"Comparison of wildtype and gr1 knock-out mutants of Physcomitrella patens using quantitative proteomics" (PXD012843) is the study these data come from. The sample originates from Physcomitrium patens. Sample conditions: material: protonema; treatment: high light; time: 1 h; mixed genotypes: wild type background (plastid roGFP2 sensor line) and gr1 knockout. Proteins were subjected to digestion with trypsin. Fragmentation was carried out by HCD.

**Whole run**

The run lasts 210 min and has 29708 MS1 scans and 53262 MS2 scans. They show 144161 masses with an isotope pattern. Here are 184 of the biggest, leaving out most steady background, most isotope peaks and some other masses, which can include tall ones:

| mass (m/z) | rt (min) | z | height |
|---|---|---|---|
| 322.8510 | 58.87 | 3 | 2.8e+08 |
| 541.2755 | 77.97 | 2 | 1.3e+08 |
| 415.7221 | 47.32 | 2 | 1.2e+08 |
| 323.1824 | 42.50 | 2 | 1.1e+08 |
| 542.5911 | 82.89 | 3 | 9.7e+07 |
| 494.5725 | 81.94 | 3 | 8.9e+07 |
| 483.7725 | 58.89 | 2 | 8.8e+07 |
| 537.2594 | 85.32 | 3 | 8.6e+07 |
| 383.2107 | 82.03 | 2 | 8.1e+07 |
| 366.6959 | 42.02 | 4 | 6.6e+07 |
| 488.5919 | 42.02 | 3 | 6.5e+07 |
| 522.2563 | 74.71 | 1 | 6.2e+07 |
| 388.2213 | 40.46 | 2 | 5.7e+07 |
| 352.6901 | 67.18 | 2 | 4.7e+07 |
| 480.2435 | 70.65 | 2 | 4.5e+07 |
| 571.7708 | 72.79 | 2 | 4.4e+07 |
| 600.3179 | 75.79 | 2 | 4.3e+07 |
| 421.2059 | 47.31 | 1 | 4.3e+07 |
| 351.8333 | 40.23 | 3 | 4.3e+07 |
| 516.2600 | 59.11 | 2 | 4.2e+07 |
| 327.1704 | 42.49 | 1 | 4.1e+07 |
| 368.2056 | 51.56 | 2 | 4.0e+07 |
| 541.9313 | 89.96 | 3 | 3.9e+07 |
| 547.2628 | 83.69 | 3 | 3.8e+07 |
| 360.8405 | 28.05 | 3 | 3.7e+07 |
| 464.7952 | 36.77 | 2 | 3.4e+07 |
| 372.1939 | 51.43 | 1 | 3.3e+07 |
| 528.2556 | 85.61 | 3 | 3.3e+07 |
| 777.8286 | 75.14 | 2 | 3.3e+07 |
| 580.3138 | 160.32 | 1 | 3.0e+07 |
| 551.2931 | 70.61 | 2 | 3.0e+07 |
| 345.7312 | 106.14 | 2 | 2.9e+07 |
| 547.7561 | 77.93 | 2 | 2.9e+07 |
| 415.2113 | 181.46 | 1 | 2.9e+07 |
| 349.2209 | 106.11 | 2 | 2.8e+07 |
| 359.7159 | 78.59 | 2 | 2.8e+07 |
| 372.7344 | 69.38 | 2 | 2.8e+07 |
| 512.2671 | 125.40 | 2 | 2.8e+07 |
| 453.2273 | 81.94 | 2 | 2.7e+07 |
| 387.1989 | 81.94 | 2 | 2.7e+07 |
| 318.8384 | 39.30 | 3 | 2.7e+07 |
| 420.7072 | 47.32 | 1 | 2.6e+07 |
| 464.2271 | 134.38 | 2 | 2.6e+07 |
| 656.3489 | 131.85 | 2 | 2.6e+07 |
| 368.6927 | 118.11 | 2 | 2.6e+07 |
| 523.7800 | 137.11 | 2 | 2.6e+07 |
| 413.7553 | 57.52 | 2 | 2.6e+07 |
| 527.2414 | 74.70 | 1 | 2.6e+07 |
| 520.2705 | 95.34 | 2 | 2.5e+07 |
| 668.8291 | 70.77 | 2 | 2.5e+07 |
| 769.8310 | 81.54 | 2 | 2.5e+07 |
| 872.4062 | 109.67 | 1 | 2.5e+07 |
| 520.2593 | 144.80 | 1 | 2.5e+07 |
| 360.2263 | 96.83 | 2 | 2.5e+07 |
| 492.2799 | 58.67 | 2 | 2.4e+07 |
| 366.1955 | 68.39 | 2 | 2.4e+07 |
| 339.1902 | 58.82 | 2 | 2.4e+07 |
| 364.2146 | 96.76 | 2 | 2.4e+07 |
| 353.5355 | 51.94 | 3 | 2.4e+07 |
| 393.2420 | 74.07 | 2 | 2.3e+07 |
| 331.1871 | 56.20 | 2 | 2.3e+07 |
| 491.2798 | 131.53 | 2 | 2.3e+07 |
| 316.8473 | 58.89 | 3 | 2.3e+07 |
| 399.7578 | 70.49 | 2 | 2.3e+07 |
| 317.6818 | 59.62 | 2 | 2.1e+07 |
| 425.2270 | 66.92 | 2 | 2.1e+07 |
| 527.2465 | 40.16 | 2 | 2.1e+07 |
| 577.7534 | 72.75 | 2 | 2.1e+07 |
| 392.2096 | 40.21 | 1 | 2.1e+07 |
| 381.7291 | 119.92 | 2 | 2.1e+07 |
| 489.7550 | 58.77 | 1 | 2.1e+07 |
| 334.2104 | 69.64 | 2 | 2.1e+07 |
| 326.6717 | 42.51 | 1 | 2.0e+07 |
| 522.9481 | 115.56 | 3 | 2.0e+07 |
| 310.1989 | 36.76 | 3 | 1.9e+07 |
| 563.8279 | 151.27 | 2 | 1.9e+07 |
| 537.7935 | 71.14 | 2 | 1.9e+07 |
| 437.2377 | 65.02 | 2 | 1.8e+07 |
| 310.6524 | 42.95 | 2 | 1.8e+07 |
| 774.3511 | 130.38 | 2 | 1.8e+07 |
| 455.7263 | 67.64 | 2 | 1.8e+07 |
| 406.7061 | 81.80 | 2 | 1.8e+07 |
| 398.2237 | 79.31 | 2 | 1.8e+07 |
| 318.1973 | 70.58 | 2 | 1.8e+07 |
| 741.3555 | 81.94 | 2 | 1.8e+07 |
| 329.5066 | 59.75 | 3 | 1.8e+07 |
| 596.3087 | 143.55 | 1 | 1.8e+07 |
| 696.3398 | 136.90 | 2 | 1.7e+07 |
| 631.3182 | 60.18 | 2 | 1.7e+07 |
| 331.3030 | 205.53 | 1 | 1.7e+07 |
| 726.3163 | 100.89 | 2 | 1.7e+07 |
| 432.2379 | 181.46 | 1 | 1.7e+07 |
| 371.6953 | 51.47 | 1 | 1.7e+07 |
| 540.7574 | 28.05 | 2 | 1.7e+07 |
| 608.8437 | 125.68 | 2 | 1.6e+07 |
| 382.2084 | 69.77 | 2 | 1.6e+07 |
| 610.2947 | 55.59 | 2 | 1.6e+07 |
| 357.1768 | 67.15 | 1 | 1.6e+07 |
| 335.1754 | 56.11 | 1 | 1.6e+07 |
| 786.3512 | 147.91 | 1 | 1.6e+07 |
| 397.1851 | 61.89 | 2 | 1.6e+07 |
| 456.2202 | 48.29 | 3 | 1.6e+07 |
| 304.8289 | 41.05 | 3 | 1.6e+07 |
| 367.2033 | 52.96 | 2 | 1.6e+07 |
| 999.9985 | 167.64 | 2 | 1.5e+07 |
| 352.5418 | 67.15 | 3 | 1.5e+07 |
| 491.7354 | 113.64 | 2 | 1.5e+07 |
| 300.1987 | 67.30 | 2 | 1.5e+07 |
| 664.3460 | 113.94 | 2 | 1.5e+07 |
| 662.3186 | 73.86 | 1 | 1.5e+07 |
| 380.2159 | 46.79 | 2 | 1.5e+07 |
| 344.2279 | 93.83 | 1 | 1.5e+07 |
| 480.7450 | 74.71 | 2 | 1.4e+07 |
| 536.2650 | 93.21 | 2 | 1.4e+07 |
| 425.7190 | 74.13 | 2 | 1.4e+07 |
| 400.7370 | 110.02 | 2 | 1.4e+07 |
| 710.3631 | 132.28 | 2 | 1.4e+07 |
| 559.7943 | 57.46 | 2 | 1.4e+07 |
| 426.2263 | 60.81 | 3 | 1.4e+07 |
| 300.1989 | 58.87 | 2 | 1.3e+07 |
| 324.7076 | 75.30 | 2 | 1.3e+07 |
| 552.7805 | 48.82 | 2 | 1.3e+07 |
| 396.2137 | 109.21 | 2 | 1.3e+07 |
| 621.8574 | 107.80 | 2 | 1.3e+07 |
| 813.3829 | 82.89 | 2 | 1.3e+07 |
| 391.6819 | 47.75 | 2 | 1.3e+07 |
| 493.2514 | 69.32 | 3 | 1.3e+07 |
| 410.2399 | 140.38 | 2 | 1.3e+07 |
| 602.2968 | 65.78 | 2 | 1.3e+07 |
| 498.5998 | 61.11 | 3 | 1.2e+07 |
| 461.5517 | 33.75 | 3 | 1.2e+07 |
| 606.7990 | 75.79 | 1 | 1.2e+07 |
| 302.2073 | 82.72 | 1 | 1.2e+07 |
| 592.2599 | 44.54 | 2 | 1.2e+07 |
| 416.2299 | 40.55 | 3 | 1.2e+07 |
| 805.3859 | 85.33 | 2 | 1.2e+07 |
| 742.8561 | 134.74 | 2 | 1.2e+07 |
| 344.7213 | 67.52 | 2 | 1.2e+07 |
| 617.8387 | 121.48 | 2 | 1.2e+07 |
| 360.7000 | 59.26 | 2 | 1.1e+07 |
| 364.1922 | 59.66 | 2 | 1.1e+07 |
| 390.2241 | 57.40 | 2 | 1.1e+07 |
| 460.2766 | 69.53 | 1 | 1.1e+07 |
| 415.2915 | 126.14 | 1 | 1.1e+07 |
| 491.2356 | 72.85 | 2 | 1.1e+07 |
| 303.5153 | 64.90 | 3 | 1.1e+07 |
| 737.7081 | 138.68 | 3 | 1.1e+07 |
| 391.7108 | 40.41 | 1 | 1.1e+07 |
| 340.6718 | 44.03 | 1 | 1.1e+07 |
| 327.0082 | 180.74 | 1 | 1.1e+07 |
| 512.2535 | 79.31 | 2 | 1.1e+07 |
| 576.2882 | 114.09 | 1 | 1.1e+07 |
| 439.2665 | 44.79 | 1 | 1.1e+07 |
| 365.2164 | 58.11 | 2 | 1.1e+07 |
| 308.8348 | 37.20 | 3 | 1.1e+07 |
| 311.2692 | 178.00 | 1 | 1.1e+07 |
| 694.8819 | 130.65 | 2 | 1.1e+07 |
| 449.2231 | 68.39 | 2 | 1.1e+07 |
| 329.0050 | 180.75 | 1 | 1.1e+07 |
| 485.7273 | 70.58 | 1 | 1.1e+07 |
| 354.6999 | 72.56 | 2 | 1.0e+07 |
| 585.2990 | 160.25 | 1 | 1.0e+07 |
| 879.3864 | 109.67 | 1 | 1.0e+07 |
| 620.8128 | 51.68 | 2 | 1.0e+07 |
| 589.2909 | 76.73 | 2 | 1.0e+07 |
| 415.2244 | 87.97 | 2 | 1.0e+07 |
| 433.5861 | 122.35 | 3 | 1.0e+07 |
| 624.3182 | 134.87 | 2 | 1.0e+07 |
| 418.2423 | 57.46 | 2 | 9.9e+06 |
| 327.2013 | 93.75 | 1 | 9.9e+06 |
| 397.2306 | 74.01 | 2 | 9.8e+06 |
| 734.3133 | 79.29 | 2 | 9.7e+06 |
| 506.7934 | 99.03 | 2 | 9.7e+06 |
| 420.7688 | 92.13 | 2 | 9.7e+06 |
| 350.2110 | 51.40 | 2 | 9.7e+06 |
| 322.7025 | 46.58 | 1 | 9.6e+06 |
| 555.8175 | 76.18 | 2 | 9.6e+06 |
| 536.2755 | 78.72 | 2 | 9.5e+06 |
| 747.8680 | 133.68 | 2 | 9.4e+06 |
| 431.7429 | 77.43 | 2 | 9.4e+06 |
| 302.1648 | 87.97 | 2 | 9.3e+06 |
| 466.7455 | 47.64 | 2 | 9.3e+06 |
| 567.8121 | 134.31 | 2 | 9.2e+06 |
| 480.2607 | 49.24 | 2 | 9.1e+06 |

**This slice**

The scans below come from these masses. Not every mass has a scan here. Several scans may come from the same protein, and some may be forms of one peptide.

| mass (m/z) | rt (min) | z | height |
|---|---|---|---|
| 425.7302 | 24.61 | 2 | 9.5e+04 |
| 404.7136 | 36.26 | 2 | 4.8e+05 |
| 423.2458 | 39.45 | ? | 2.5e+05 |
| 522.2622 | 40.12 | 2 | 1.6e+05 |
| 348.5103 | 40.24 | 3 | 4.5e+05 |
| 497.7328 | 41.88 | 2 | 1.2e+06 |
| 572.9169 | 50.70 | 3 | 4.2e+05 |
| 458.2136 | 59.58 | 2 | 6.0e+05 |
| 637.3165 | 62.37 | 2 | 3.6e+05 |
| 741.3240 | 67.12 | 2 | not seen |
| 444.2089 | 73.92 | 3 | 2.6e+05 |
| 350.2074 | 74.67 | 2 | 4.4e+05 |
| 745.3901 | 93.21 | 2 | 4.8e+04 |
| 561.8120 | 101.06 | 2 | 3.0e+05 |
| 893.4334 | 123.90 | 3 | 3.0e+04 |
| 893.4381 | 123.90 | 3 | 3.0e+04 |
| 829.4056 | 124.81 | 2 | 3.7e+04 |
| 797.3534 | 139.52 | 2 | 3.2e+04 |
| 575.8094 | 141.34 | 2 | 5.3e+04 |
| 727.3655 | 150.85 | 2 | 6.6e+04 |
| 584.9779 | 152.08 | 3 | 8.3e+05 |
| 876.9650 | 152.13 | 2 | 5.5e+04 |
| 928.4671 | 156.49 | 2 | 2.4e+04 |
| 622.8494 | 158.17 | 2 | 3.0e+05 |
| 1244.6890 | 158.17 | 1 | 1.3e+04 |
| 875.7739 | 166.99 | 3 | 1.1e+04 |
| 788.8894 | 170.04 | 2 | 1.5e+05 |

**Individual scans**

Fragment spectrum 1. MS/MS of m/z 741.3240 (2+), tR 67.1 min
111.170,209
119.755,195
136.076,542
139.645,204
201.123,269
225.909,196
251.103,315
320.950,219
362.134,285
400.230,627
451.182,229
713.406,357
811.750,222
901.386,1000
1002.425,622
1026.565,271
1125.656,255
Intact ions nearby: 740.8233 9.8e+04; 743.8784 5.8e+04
Peak identities: 136.076 -> imm. Y, 201.123 -> internal VT, 251.103 -> b2, 362.134 -> b3-H2O, 400.230 -> y3, 901.386 -> y7, 1002.425 -> y8
Likeliest peptide: YSEVTPC[Carbamidomethyl]EDPQR at M+1
Confidence: probable, 90%

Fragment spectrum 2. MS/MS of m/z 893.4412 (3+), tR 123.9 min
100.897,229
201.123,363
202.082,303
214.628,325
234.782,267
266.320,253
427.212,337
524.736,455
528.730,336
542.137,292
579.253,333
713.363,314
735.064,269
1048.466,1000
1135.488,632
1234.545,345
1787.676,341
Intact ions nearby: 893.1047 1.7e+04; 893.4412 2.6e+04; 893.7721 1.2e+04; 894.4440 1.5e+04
Peak identities: 201.123 -> internal TV, 202.082 -> b2, 524.736 -> y11^2, 579.253 -> y6, 1048.466 -> y11, 1135.488 -> y12
Likeliest peptide: SNLVGHTGYVNTVTVSPDGSLC[Carbamidomethyl]ASGGK at M+1
Confidence: uncertain, 60%

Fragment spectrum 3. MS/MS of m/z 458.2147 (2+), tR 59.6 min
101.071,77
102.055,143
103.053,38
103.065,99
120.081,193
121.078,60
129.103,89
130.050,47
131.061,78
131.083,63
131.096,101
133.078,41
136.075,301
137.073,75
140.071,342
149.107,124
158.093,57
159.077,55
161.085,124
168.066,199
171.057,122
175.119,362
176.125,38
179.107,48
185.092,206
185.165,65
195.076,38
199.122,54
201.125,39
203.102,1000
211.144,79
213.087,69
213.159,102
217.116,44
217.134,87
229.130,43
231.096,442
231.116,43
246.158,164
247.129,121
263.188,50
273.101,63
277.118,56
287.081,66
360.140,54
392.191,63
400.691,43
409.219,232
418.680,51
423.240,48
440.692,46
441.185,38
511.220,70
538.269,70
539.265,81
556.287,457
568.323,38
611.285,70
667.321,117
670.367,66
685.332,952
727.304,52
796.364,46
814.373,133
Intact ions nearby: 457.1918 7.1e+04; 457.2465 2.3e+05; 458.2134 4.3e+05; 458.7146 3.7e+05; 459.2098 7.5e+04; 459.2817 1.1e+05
Peak identities: 102.055 -> imm. E, 120.081 -> imm. F, 136.075 -> imm. Y, 158.093 -> y1-NH3, 175.119 -> y1, 203.102 -> a2, 213.087 -> b2-H2O, 229.130 -> y2-NH3, 231.096 -> b2, 246.158 -> y2, 277.118 -> internal EF, 360.140 -> b3, 392.191 -> y3-NH3, 409.219 -> y3, 511.220 -> internal EFYA, 539.265 -> y4-NH3, 556.287 -> y4, 667.321 -> y5-H2O, 685.332 -> y5, 796.364 -> y6-H2O, 814.373 -> y6
Likeliest peptide: TEEFYAR
Confidence: secure, 99%

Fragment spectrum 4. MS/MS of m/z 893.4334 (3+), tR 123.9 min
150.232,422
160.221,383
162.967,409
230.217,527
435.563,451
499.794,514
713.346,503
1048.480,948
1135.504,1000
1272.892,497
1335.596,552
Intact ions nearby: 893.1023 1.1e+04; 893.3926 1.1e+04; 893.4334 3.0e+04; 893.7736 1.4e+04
Peak identities: 1048.480 -> y11, 1135.504 -> y12, 1335.596 -> y14
Likeliest peptide: SN[Deamidated]LVGHTGYVNTVTVSPDGSLC[Carbamidomethyl]ASGGK
Confidence: outside chance, 25%
Other candidates: SNLVGHTGYVNTVTVSPDGSLC[Carbamidomethyl]ASGGK at M+1 [outside chance, 20%]; SNLVGHTGYVN[Deamidated]TVTVSPDGSLC[Carbamidomethyl]ASGGK [outside chance, 15%]
The 1 Da shift has two readings: isotope or deamidation.

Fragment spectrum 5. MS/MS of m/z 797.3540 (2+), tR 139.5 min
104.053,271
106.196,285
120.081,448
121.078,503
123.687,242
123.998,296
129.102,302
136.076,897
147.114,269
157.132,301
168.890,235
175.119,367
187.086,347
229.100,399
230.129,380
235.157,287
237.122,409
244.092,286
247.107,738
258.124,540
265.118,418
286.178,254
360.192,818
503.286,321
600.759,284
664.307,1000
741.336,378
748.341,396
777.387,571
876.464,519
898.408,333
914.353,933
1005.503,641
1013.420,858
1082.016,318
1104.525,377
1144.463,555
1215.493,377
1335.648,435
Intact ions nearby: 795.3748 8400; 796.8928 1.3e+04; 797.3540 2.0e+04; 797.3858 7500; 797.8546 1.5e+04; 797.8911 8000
Peak identities: 104.053 -> imm. M, 129.102 -> y1-H2O, 136.076 -> imm. Y, 147.114 -> y1, 237.122 -> a2, 247.107 -> b2-H2O, 265.118 -> b2, 360.192 -> b3-H2O, 914.353 -> y8, 1013.420 -> y9, 1144.463 -> y10, 1215.493 -> y11
Likeliest peptide: YTLAMVGYGDDEMK at M+1
Confidence: probable, 90%

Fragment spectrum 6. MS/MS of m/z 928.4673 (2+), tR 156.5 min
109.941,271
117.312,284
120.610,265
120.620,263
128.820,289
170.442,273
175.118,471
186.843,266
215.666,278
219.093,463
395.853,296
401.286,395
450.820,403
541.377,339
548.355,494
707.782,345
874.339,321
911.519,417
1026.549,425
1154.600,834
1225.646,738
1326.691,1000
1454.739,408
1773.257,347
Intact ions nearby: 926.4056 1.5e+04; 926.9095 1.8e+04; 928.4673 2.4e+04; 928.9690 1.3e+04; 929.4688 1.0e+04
Peak identities: 175.118 -> y1, 401.286 -> y3, 548.355 -> y4, 911.519 -> y7, 1026.549 -> y8, 1154.600 -> y9, 1225.646 -> y10, 1326.691 -> y11, 1454.739 -> y12
Likeliest peptide: TGDQQTAQDSYIFLLR
Confidence: secure, 99%

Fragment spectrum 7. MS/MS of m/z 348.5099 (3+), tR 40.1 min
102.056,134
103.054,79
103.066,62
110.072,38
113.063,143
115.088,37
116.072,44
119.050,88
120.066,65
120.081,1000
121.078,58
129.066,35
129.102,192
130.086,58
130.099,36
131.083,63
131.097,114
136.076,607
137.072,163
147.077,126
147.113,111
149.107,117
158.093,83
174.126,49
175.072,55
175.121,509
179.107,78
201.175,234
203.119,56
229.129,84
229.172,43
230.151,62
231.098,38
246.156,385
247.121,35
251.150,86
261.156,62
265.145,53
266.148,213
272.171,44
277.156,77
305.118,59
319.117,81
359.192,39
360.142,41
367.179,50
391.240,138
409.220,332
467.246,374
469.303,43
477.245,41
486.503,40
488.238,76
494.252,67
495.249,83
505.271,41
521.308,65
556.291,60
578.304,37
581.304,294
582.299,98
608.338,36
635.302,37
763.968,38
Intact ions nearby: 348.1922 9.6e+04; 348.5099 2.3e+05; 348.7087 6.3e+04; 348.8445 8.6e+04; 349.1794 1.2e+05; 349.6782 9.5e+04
Compared with scan 3, the neutral mass is about 128.09 Da heavier. Shared peaks include that scan's y1, y2, y3 and y4. Moved by the same mass: scan 3's b2 to 359.192 (b3 here), b3 to 488.238 (b4 here).
Peak identities: 102.056 -> imm. E, 120.081 -> imm. F, 136.076 -> imm. Y, 158.093 -> y1-NH3, 175.121 -> y1, 229.129 -> y2-NH3, 230.151 -> b2, 231.098 -> internal TE, 246.156 -> y2, 359.192 -> b3, 360.142 -> internal TEE, 409.220 -> y3, 488.238 -> b4, 556.291 -> y4, 635.302 -> b5
Likeliest peptide: KTEEFYAR
Confidence: secure, 99%

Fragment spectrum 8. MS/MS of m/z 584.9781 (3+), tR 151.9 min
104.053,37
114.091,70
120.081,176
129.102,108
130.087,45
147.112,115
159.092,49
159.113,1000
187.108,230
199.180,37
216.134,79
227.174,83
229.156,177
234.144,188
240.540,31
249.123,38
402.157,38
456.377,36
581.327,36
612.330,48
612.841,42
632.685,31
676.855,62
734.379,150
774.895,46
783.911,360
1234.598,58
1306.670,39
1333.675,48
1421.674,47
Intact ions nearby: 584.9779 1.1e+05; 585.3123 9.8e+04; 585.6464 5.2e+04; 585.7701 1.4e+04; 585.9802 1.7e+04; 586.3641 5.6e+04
Peak identities: 120.081 -> imm. F, 129.102 -> y1-H2O, 130.087 -> y1-NH3, 147.112 -> y1, 159.113 -> a2, 187.108 -> b2, 216.134 -> y2-H2O, 234.144 -> y2, 249.123 -> internal FT, 581.327 -> y5, 676.855 -> y11^2, 734.379 -> y12^2, 774.895 -> y13-H2O^2, 783.911 -> y13^2
Likeliest peptide: SVVDELRPEFTFVSK
Confidence: probable, 90%

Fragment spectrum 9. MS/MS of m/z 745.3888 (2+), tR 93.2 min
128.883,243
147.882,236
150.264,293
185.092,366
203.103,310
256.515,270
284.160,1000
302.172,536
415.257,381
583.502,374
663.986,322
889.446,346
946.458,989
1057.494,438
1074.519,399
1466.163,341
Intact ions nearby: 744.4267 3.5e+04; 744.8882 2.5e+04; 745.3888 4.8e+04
Peak identities: 185.092 -> b2-H2O, 203.103 -> b2, 284.160 -> b3-H2O, 302.172 -> b3, 415.257 -> b4, 889.446 -> y8, 946.458 -> y9, 1057.494 -> y10-NH3, 1074.519 -> y10
Likeliest peptide: TTVIQGSGNDLVER at M+1
Confidence: probable, 90%

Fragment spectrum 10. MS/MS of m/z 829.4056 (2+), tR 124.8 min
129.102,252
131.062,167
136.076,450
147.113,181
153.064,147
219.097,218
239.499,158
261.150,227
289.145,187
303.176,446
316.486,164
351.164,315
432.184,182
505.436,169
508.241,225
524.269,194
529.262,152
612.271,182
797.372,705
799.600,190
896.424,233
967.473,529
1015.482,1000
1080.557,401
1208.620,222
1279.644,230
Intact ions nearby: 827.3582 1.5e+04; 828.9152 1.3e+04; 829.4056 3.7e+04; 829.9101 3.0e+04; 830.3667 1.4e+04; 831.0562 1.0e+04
Peak identities: 129.102 -> y1-H2O, 136.076 -> imm. Y, 147.113 -> y1, 432.184 -> b5-H2O, 524.269 -> y4, 797.372 -> y7, 896.424 -> y8, 967.473 -> y9, 1080.557 -> y10, 1208.620 -> y11, 1279.644 -> y12
Likeliest peptide: GTGYAQIAVGTDDVYK
Confidence: secure, 99%

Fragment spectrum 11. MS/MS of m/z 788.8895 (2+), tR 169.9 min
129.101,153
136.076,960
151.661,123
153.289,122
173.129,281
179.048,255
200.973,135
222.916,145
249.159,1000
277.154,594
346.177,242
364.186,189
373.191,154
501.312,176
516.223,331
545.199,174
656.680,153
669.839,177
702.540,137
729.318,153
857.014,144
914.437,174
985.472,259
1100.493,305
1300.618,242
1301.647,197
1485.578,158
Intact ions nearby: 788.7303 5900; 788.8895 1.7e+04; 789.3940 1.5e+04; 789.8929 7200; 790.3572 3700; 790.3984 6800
Peak identities: 136.076 -> imm. Y, 179.048 -> y1, 249.159 -> a2, 277.154 -> b2, 346.177 -> b3-H2O, 364.186 -> b3, 516.223 -> y4, 914.437 -> y8, 985.472 -> y9, 1100.493 -> y10, 1300.618 -> y12
Likeliest peptide: LYSLDAGDIIHSLC[Carbamidomethyl]
Confidence: secure, 99%

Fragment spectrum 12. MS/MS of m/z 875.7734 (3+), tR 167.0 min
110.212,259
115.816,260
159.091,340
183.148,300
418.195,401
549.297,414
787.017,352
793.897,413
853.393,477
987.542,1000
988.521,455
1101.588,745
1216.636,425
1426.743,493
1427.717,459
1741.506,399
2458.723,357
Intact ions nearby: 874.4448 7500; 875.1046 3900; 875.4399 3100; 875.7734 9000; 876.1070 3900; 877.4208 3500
Peak identities: 159.091 -> imm. W, 418.195 -> b8-H2O^2, 549.297 -> y5, 793.897 -> y14^2, 853.393 -> b8, 987.542 -> y9, 1101.588 -> y10, 1216.636 -> y11, 1426.743 -> y13
Likeliest peptide: GHSNWVTAIAC[Carbamidomethyl]PLDNPDLILSSSR at M+2
Confidence: probable, 90%

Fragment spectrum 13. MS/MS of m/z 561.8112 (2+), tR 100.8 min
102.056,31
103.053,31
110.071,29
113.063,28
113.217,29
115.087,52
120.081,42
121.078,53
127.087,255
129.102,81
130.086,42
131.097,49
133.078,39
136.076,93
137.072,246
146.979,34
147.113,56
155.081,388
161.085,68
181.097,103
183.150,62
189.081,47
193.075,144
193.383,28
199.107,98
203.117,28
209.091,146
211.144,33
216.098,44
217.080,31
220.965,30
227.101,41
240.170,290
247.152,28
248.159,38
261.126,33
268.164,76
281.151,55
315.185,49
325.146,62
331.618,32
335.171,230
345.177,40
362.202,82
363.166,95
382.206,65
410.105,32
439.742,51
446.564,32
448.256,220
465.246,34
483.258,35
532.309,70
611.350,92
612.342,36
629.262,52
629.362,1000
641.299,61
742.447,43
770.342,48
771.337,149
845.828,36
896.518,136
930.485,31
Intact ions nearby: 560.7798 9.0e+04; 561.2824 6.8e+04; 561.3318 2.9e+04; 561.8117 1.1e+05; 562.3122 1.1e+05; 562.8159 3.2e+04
Peak identities: 102.056 -> a1, 129.102 -> y1-H2O, 130.086 -> y1-NH3, 147.113 -> y1, 199.107 -> a2, 209.091 -> b2-H2O, 227.101 -> b2, 248.159 -> y2, 268.164 -> internal GPL, 315.185 -> y6^2, 345.177 -> y3-NH3, 362.202 -> y3, 363.166 -> b4-H2O, 382.206 -> internal PGIN, 483.258 -> internal PGINT, 532.309 -> y5, 611.350 -> y6-H2O, 612.342 -> y6-NH3, 629.362 -> y6, 742.447 -> y7, 896.518 -> y9
Likeliest peptide: EPGPLPGINTK
Confidence: favoured, 65%
Other candidates: EPGPLPGLNTK [outside chance, 35%]
The I/L forms fit the peaks equally well.

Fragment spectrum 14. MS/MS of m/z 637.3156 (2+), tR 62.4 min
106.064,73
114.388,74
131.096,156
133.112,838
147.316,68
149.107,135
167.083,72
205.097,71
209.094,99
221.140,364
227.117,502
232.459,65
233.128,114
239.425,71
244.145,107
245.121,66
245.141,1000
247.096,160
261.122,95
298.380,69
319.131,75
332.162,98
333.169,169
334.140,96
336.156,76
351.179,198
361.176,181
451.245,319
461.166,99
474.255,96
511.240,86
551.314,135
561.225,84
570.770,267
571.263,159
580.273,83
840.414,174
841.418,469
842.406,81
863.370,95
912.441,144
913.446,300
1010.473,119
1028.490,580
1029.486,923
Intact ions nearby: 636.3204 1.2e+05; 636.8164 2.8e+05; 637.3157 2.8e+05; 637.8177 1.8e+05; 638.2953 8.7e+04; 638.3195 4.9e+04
Peak identities: nothing assigned
Likeliest peptide: unknown

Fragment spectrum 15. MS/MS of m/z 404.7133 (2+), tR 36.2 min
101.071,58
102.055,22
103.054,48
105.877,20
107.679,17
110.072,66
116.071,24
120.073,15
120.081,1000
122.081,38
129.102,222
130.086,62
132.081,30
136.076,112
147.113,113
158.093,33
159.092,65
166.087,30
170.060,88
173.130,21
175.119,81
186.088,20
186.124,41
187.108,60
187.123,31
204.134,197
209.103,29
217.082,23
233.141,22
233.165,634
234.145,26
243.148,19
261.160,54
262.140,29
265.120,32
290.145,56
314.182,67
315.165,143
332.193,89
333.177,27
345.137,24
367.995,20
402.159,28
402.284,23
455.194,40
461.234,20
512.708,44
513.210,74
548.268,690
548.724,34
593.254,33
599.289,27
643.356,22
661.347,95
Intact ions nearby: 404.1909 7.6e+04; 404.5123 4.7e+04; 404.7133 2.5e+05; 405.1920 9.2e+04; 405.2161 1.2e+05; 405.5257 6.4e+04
Peak identities: 101.071 -> imm. Q, 102.055 -> imm. E, 120.081 -> imm. F, 129.102 -> y1-H2O, 130.086 -> y1-NH3, 147.113 -> y1, 158.093 -> internal QG-CO, 186.088 -> internal QG, 186.124 -> y2-H2O, 187.108 -> y2-NH3, 204.134 -> y2, 217.082 -> internal SE, 233.165 -> a2, 243.148 -> b2-H2O, 261.160 -> b2, 314.182 -> y3-H2O, 315.165 -> y3-NH3, 332.193 -> y3, 402.159 -> internal SEQG, 461.234 -> y4, 548.268 -> y5, 661.347 -> y6
Likeliest peptide: FISEQGK
Confidence: secure, 99%

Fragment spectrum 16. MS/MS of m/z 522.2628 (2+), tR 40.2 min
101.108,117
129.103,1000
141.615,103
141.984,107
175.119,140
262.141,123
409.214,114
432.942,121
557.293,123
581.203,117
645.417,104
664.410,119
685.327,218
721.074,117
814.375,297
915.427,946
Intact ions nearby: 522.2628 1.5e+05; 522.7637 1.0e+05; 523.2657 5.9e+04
Compared with scan 3, this peptide measures about 128.10 Da heavier. Recurring here: that scan's y1, y3, y5 and y6.
Peak identities: 101.108 -> a1, 175.119 -> y1, 409.214 -> y3, 685.327 -> y5, 814.375 -> y6, 915.427 -> y7
Likeliest peptide: KTEEFYAR
Confidence: secure, 99%

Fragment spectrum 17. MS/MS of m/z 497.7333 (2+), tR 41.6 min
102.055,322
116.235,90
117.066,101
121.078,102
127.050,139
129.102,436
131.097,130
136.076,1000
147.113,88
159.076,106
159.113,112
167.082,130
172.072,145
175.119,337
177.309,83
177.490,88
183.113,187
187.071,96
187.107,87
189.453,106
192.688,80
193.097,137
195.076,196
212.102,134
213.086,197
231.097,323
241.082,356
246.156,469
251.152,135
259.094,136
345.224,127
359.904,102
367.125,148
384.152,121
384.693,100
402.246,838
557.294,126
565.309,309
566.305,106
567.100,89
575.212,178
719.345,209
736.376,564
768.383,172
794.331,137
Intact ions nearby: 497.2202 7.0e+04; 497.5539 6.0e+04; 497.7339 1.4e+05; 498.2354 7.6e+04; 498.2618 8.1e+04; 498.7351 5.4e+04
Peak identities: 102.055 -> a1, 136.076 -> imm. Y, 159.076 -> internal EG-CO, 172.072 -> internal GN, 175.119 -> y1, 187.071 -> internal EG, 231.097 -> a2, 241.082 -> b2-H2O, 246.156 -> y2, 259.094 -> b2, 345.224 -> y3, 402.246 -> y4, 565.309 -> y5, 575.212 -> b5-H2O, 719.345 -> y7-NH3, 736.376 -> y7
Likeliest peptide: EEGNYGVAR
Confidence: secure, 99%

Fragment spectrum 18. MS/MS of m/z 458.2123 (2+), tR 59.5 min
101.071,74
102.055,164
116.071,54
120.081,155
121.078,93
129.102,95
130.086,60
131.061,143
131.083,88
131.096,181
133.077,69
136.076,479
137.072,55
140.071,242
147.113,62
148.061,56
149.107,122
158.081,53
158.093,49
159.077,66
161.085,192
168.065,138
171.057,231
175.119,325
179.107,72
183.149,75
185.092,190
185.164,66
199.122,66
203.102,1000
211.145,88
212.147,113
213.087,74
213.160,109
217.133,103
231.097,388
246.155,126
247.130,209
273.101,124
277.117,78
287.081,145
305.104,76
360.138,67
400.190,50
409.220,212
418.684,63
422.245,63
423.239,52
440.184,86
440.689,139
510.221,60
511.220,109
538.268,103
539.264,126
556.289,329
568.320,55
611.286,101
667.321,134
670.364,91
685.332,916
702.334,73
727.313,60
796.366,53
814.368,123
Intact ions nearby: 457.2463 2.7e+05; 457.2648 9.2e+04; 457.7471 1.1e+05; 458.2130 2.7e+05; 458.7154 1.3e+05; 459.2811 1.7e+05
Same precursor as scan 3 and at about the same time. Recurring here: scan 3's b2, b3, y1, y2, y3, y4, y5 and y6.
Peak identities: 102.055 -> imm. E, 120.081 -> imm. F, 136.076 -> imm. Y, 158.093 -> y1-NH3, 175.119 -> y1, 203.102 -> a2, 213.087 -> b2-H2O, 231.097 -> b2, 246.155 -> y2, 277.117 -> internal EF, 360.138 -> b3, 409.220 -> y3, 440.184 -> internal EFY, 511.220 -> internal EFYA, 539.264 -> y4-NH3, 556.289 -> y4, 667.321 -> y5-H2O, 685.332 -> y5, 796.366 -> y6-H2O, 814.368 -> y6
Likeliest peptide: TEEFYAR
Confidence: secure, 99%

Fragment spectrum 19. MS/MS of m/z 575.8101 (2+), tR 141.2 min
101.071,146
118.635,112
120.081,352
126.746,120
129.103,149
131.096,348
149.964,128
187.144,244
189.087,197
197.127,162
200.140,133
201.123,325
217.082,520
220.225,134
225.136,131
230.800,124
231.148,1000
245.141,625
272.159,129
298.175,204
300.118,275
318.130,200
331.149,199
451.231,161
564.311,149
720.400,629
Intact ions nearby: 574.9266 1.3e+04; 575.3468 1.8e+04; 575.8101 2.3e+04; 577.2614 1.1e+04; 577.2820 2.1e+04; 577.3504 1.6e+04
Peak identities: 120.081 -> imm. F, 189.087 -> a2, 217.082 -> b2, 272.159 -> internal TLG, 300.118 -> b3-H2O, 318.130 -> b3, 451.231 -> y3, 564.311 -> y4, 720.400 -> y6
Likeliest peptide: TDTLGVIFER
Confidence: secure, 99%

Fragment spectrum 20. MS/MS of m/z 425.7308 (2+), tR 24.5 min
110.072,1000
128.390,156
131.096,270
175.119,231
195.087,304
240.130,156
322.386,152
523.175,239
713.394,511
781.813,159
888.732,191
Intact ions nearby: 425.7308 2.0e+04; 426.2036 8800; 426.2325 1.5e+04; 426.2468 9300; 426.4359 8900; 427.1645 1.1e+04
Peak identities: 110.072 -> imm. H, 175.119 -> y1, 195.087 -> b2, 713.394 -> y7
Likeliest peptide: HGALAPER
Confidence: favoured, 75%

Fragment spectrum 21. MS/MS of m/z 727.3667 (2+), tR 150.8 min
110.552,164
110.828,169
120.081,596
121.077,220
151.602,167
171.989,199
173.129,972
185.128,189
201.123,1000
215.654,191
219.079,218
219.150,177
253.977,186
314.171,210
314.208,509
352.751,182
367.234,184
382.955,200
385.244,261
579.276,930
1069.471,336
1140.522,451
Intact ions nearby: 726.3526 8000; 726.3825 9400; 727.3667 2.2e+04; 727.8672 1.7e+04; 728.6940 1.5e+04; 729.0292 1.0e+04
Peak identities: 120.081 -> imm. F, 173.129 -> a2, 185.128 -> internal IA, 201.123 -> b2, 314.208 -> b3, 367.234 -> b4-H2O, 385.244 -> b4, 579.276 -> y5, 1140.522 -> y10
Likeliest peptide: SIIAFVEDPDGYK
Confidence: probable, 90%

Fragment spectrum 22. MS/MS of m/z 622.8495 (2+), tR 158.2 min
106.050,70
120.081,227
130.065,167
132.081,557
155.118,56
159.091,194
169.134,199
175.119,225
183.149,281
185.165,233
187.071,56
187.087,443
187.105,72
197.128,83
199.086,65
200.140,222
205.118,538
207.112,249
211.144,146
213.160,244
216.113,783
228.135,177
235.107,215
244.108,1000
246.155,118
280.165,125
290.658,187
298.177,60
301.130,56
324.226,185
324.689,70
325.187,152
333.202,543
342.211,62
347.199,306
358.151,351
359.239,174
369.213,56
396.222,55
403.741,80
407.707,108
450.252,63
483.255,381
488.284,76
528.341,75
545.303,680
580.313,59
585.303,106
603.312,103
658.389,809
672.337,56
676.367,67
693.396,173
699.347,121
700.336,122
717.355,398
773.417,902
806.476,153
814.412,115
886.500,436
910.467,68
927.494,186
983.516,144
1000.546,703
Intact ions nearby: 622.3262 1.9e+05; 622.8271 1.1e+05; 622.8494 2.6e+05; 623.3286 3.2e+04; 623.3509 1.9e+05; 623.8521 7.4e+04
Peak identities: 106.050 -> y1, 120.081 -> imm. F, 187.105 -> y2-H2O, 205.118 -> y2, 207.112 -> a2, 235.107 -> b2, 528.341 -> y5, 585.303 -> b6-H2O, 603.312 -> b6, 699.347 -> b7-H2O, 700.336 -> b7-NH3, 717.355 -> b7, 814.412 -> b8, 910.467 -> b9-NH3, 927.494 -> b9
Likeliest peptide: FSPVTANPIIVS
Confidence: secure, 99%

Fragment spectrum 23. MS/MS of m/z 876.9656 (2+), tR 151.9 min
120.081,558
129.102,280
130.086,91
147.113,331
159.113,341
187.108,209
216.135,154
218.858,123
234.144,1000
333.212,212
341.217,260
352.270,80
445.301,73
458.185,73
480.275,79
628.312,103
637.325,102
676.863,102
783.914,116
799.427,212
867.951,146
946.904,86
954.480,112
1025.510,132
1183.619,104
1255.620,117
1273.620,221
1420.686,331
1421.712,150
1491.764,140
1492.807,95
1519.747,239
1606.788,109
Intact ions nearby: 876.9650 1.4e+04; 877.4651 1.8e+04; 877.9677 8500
Same neutral mass as scan 8, in a different charge state and at about the same time. Shared peaks include that scan's b2, y1, y2, y11^2 and y13^2.
Peak identities: 120.081 -> imm. F, 129.102 -> y1-H2O, 130.086 -> y1-NH3, 147.113 -> y1, 159.113 -> a2, 187.108 -> b2, 216.135 -> y2-H2O, 234.144 -> y2, 333.212 -> y3, 480.275 -> y4, 628.312 -> b11-H2O^2, 637.325 -> b11^2, 676.863 -> y11^2, 783.914 -> y13^2, 799.427 -> b7, 867.951 -> precursor-H2O^2, 954.480 -> y8, 1025.510 -> b9, 1255.620 -> b11-H2O, 1273.620 -> b11, 1420.686 -> b12, 1606.788 -> b14
Likeliest peptide: SVVDELRPEFTFVSK
Confidence: secure, 99%

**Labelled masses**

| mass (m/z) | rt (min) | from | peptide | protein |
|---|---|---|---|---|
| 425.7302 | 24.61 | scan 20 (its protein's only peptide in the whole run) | HGALAPER (uncertain) | Urease accessory protein G (A0A2K1IHB8), if the peptide is right (rests on one peptide) |
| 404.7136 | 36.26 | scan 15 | FISEQGK | rps18 |
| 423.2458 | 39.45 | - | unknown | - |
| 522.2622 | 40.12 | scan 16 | KTEEFYAR | Cytochrome c oxidase subunit 5C (A0A7I4EK16) |
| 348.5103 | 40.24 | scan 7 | KTEEFYAR | Cytochrome c oxidase subunit 5C (A0A7I4EK16) |
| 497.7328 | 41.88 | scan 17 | EEGNYGVAR | Uncharacterized protein (A9RL45) |
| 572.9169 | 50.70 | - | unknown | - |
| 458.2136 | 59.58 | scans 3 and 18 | TEEFYAR | Cytochrome c oxidase subunit 5C (A0A7I4EK16) |
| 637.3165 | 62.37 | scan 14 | unknown | - |
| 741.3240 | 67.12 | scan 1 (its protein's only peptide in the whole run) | YSEVTPC[Carbamidomethyl]EDPQR at M+1 | Methyltransferase (A0A7I4BQJ2) (rests on one peptide) |
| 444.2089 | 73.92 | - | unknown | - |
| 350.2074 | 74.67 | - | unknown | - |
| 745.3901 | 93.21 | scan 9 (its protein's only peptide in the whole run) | TTVIQGSGNDLVER at M+1 | Protein kinase domain-containing protein (A0A2K1K1Y3) (rests on one peptide) |
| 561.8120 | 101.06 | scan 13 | EPGPLPGINTK (I or L uncertain) | Lactoylglutathione lyase (A0A2K1KI99) |
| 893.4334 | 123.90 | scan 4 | SN[Deamidated]LVGHTGYVNTVTVSPDGSLC[Carbamidomethyl]ASGGK (only a guess) | a variant or close relative of Uncharacterized protein (A9RL45), if the peptide is right |
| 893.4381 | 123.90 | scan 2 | SNLVGHTGYVNTVTVSPDGSLC[Carbamidomethyl]ASGGK at M+1 (uncertain) | a variant or close relative of Uncharacterized protein (A9RL45), if the peptide is right |
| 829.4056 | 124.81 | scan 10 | GTGYAQIAVGTDDVYK | Lactoylglutathione lyase (A0A2K1KI99) |
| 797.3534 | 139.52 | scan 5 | YTLAMVGYGDDEMK at M+1 | Lactoylglutathione lyase (A0A2K1KI99) |
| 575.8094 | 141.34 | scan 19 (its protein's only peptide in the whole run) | TDTLGVIFER | Methyltransferase (A0A7I4BQJ2) (rests on one peptide) |
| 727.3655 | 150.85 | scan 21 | SIIAFVEDPDGYK | Lactoylglutathione lyase (A0A2K1KI99) |
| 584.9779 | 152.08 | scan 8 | SVVDELRPEFTFVSK | Uncharacterized protein (A9RL45) |
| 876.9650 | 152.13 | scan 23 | SVVDELRPEFTFVSK | Uncharacterized protein (A9RL45) |
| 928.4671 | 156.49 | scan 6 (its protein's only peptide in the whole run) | TGDQQTAQDSYIFLLR | Carboxypeptidase (A0A2K1KCP9) (rests on one peptide) |
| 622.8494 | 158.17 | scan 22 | FSPVTANPIIVS | Uncharacterized protein (A9RL45) |
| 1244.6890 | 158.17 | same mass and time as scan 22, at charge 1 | FSPVTANPIIVS | Uncharacterized protein (A9RL45) |
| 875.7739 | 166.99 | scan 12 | GHSNWVTAIAC[Carbamidomethyl]PLDNPDLILSSSR at M+2 | a variant or close relative of Uncharacterized protein (A9RL45) |
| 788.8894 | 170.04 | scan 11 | LYSLDAGDIIHSLC[Carbamidomethyl] | Uncharacterized protein (A9RL45) |

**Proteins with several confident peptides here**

- Scans 1 and 19: 2 peptides of Methyltransferase (LOC112286927, A0A7I4BQJ2). These scans cover residues 123-134 and 533-542 of its 660 residues.
- Scans 3, 7, 16 and 18: 2 peptides of Cytochrome c oxidase subunit 5C (A0A7I4EK16). These scans cover residues 50-57 of its 92 residues.
- Scans 5, 10, 13 and 21: 4 peptides of Lactoylglutathione lyase (LOC112282214, A0A2K1KI99). These scans cover residues 198-210, 259-272, 290-305 and 320-330 of its 355 residues.
- Scans 8, 11, 12, 17, 22 and 23: 5 peptides of Uncharacterized protein (LOC112293687, A9RL45) or of its close relatives. Scans 2 and 4 may belong here too.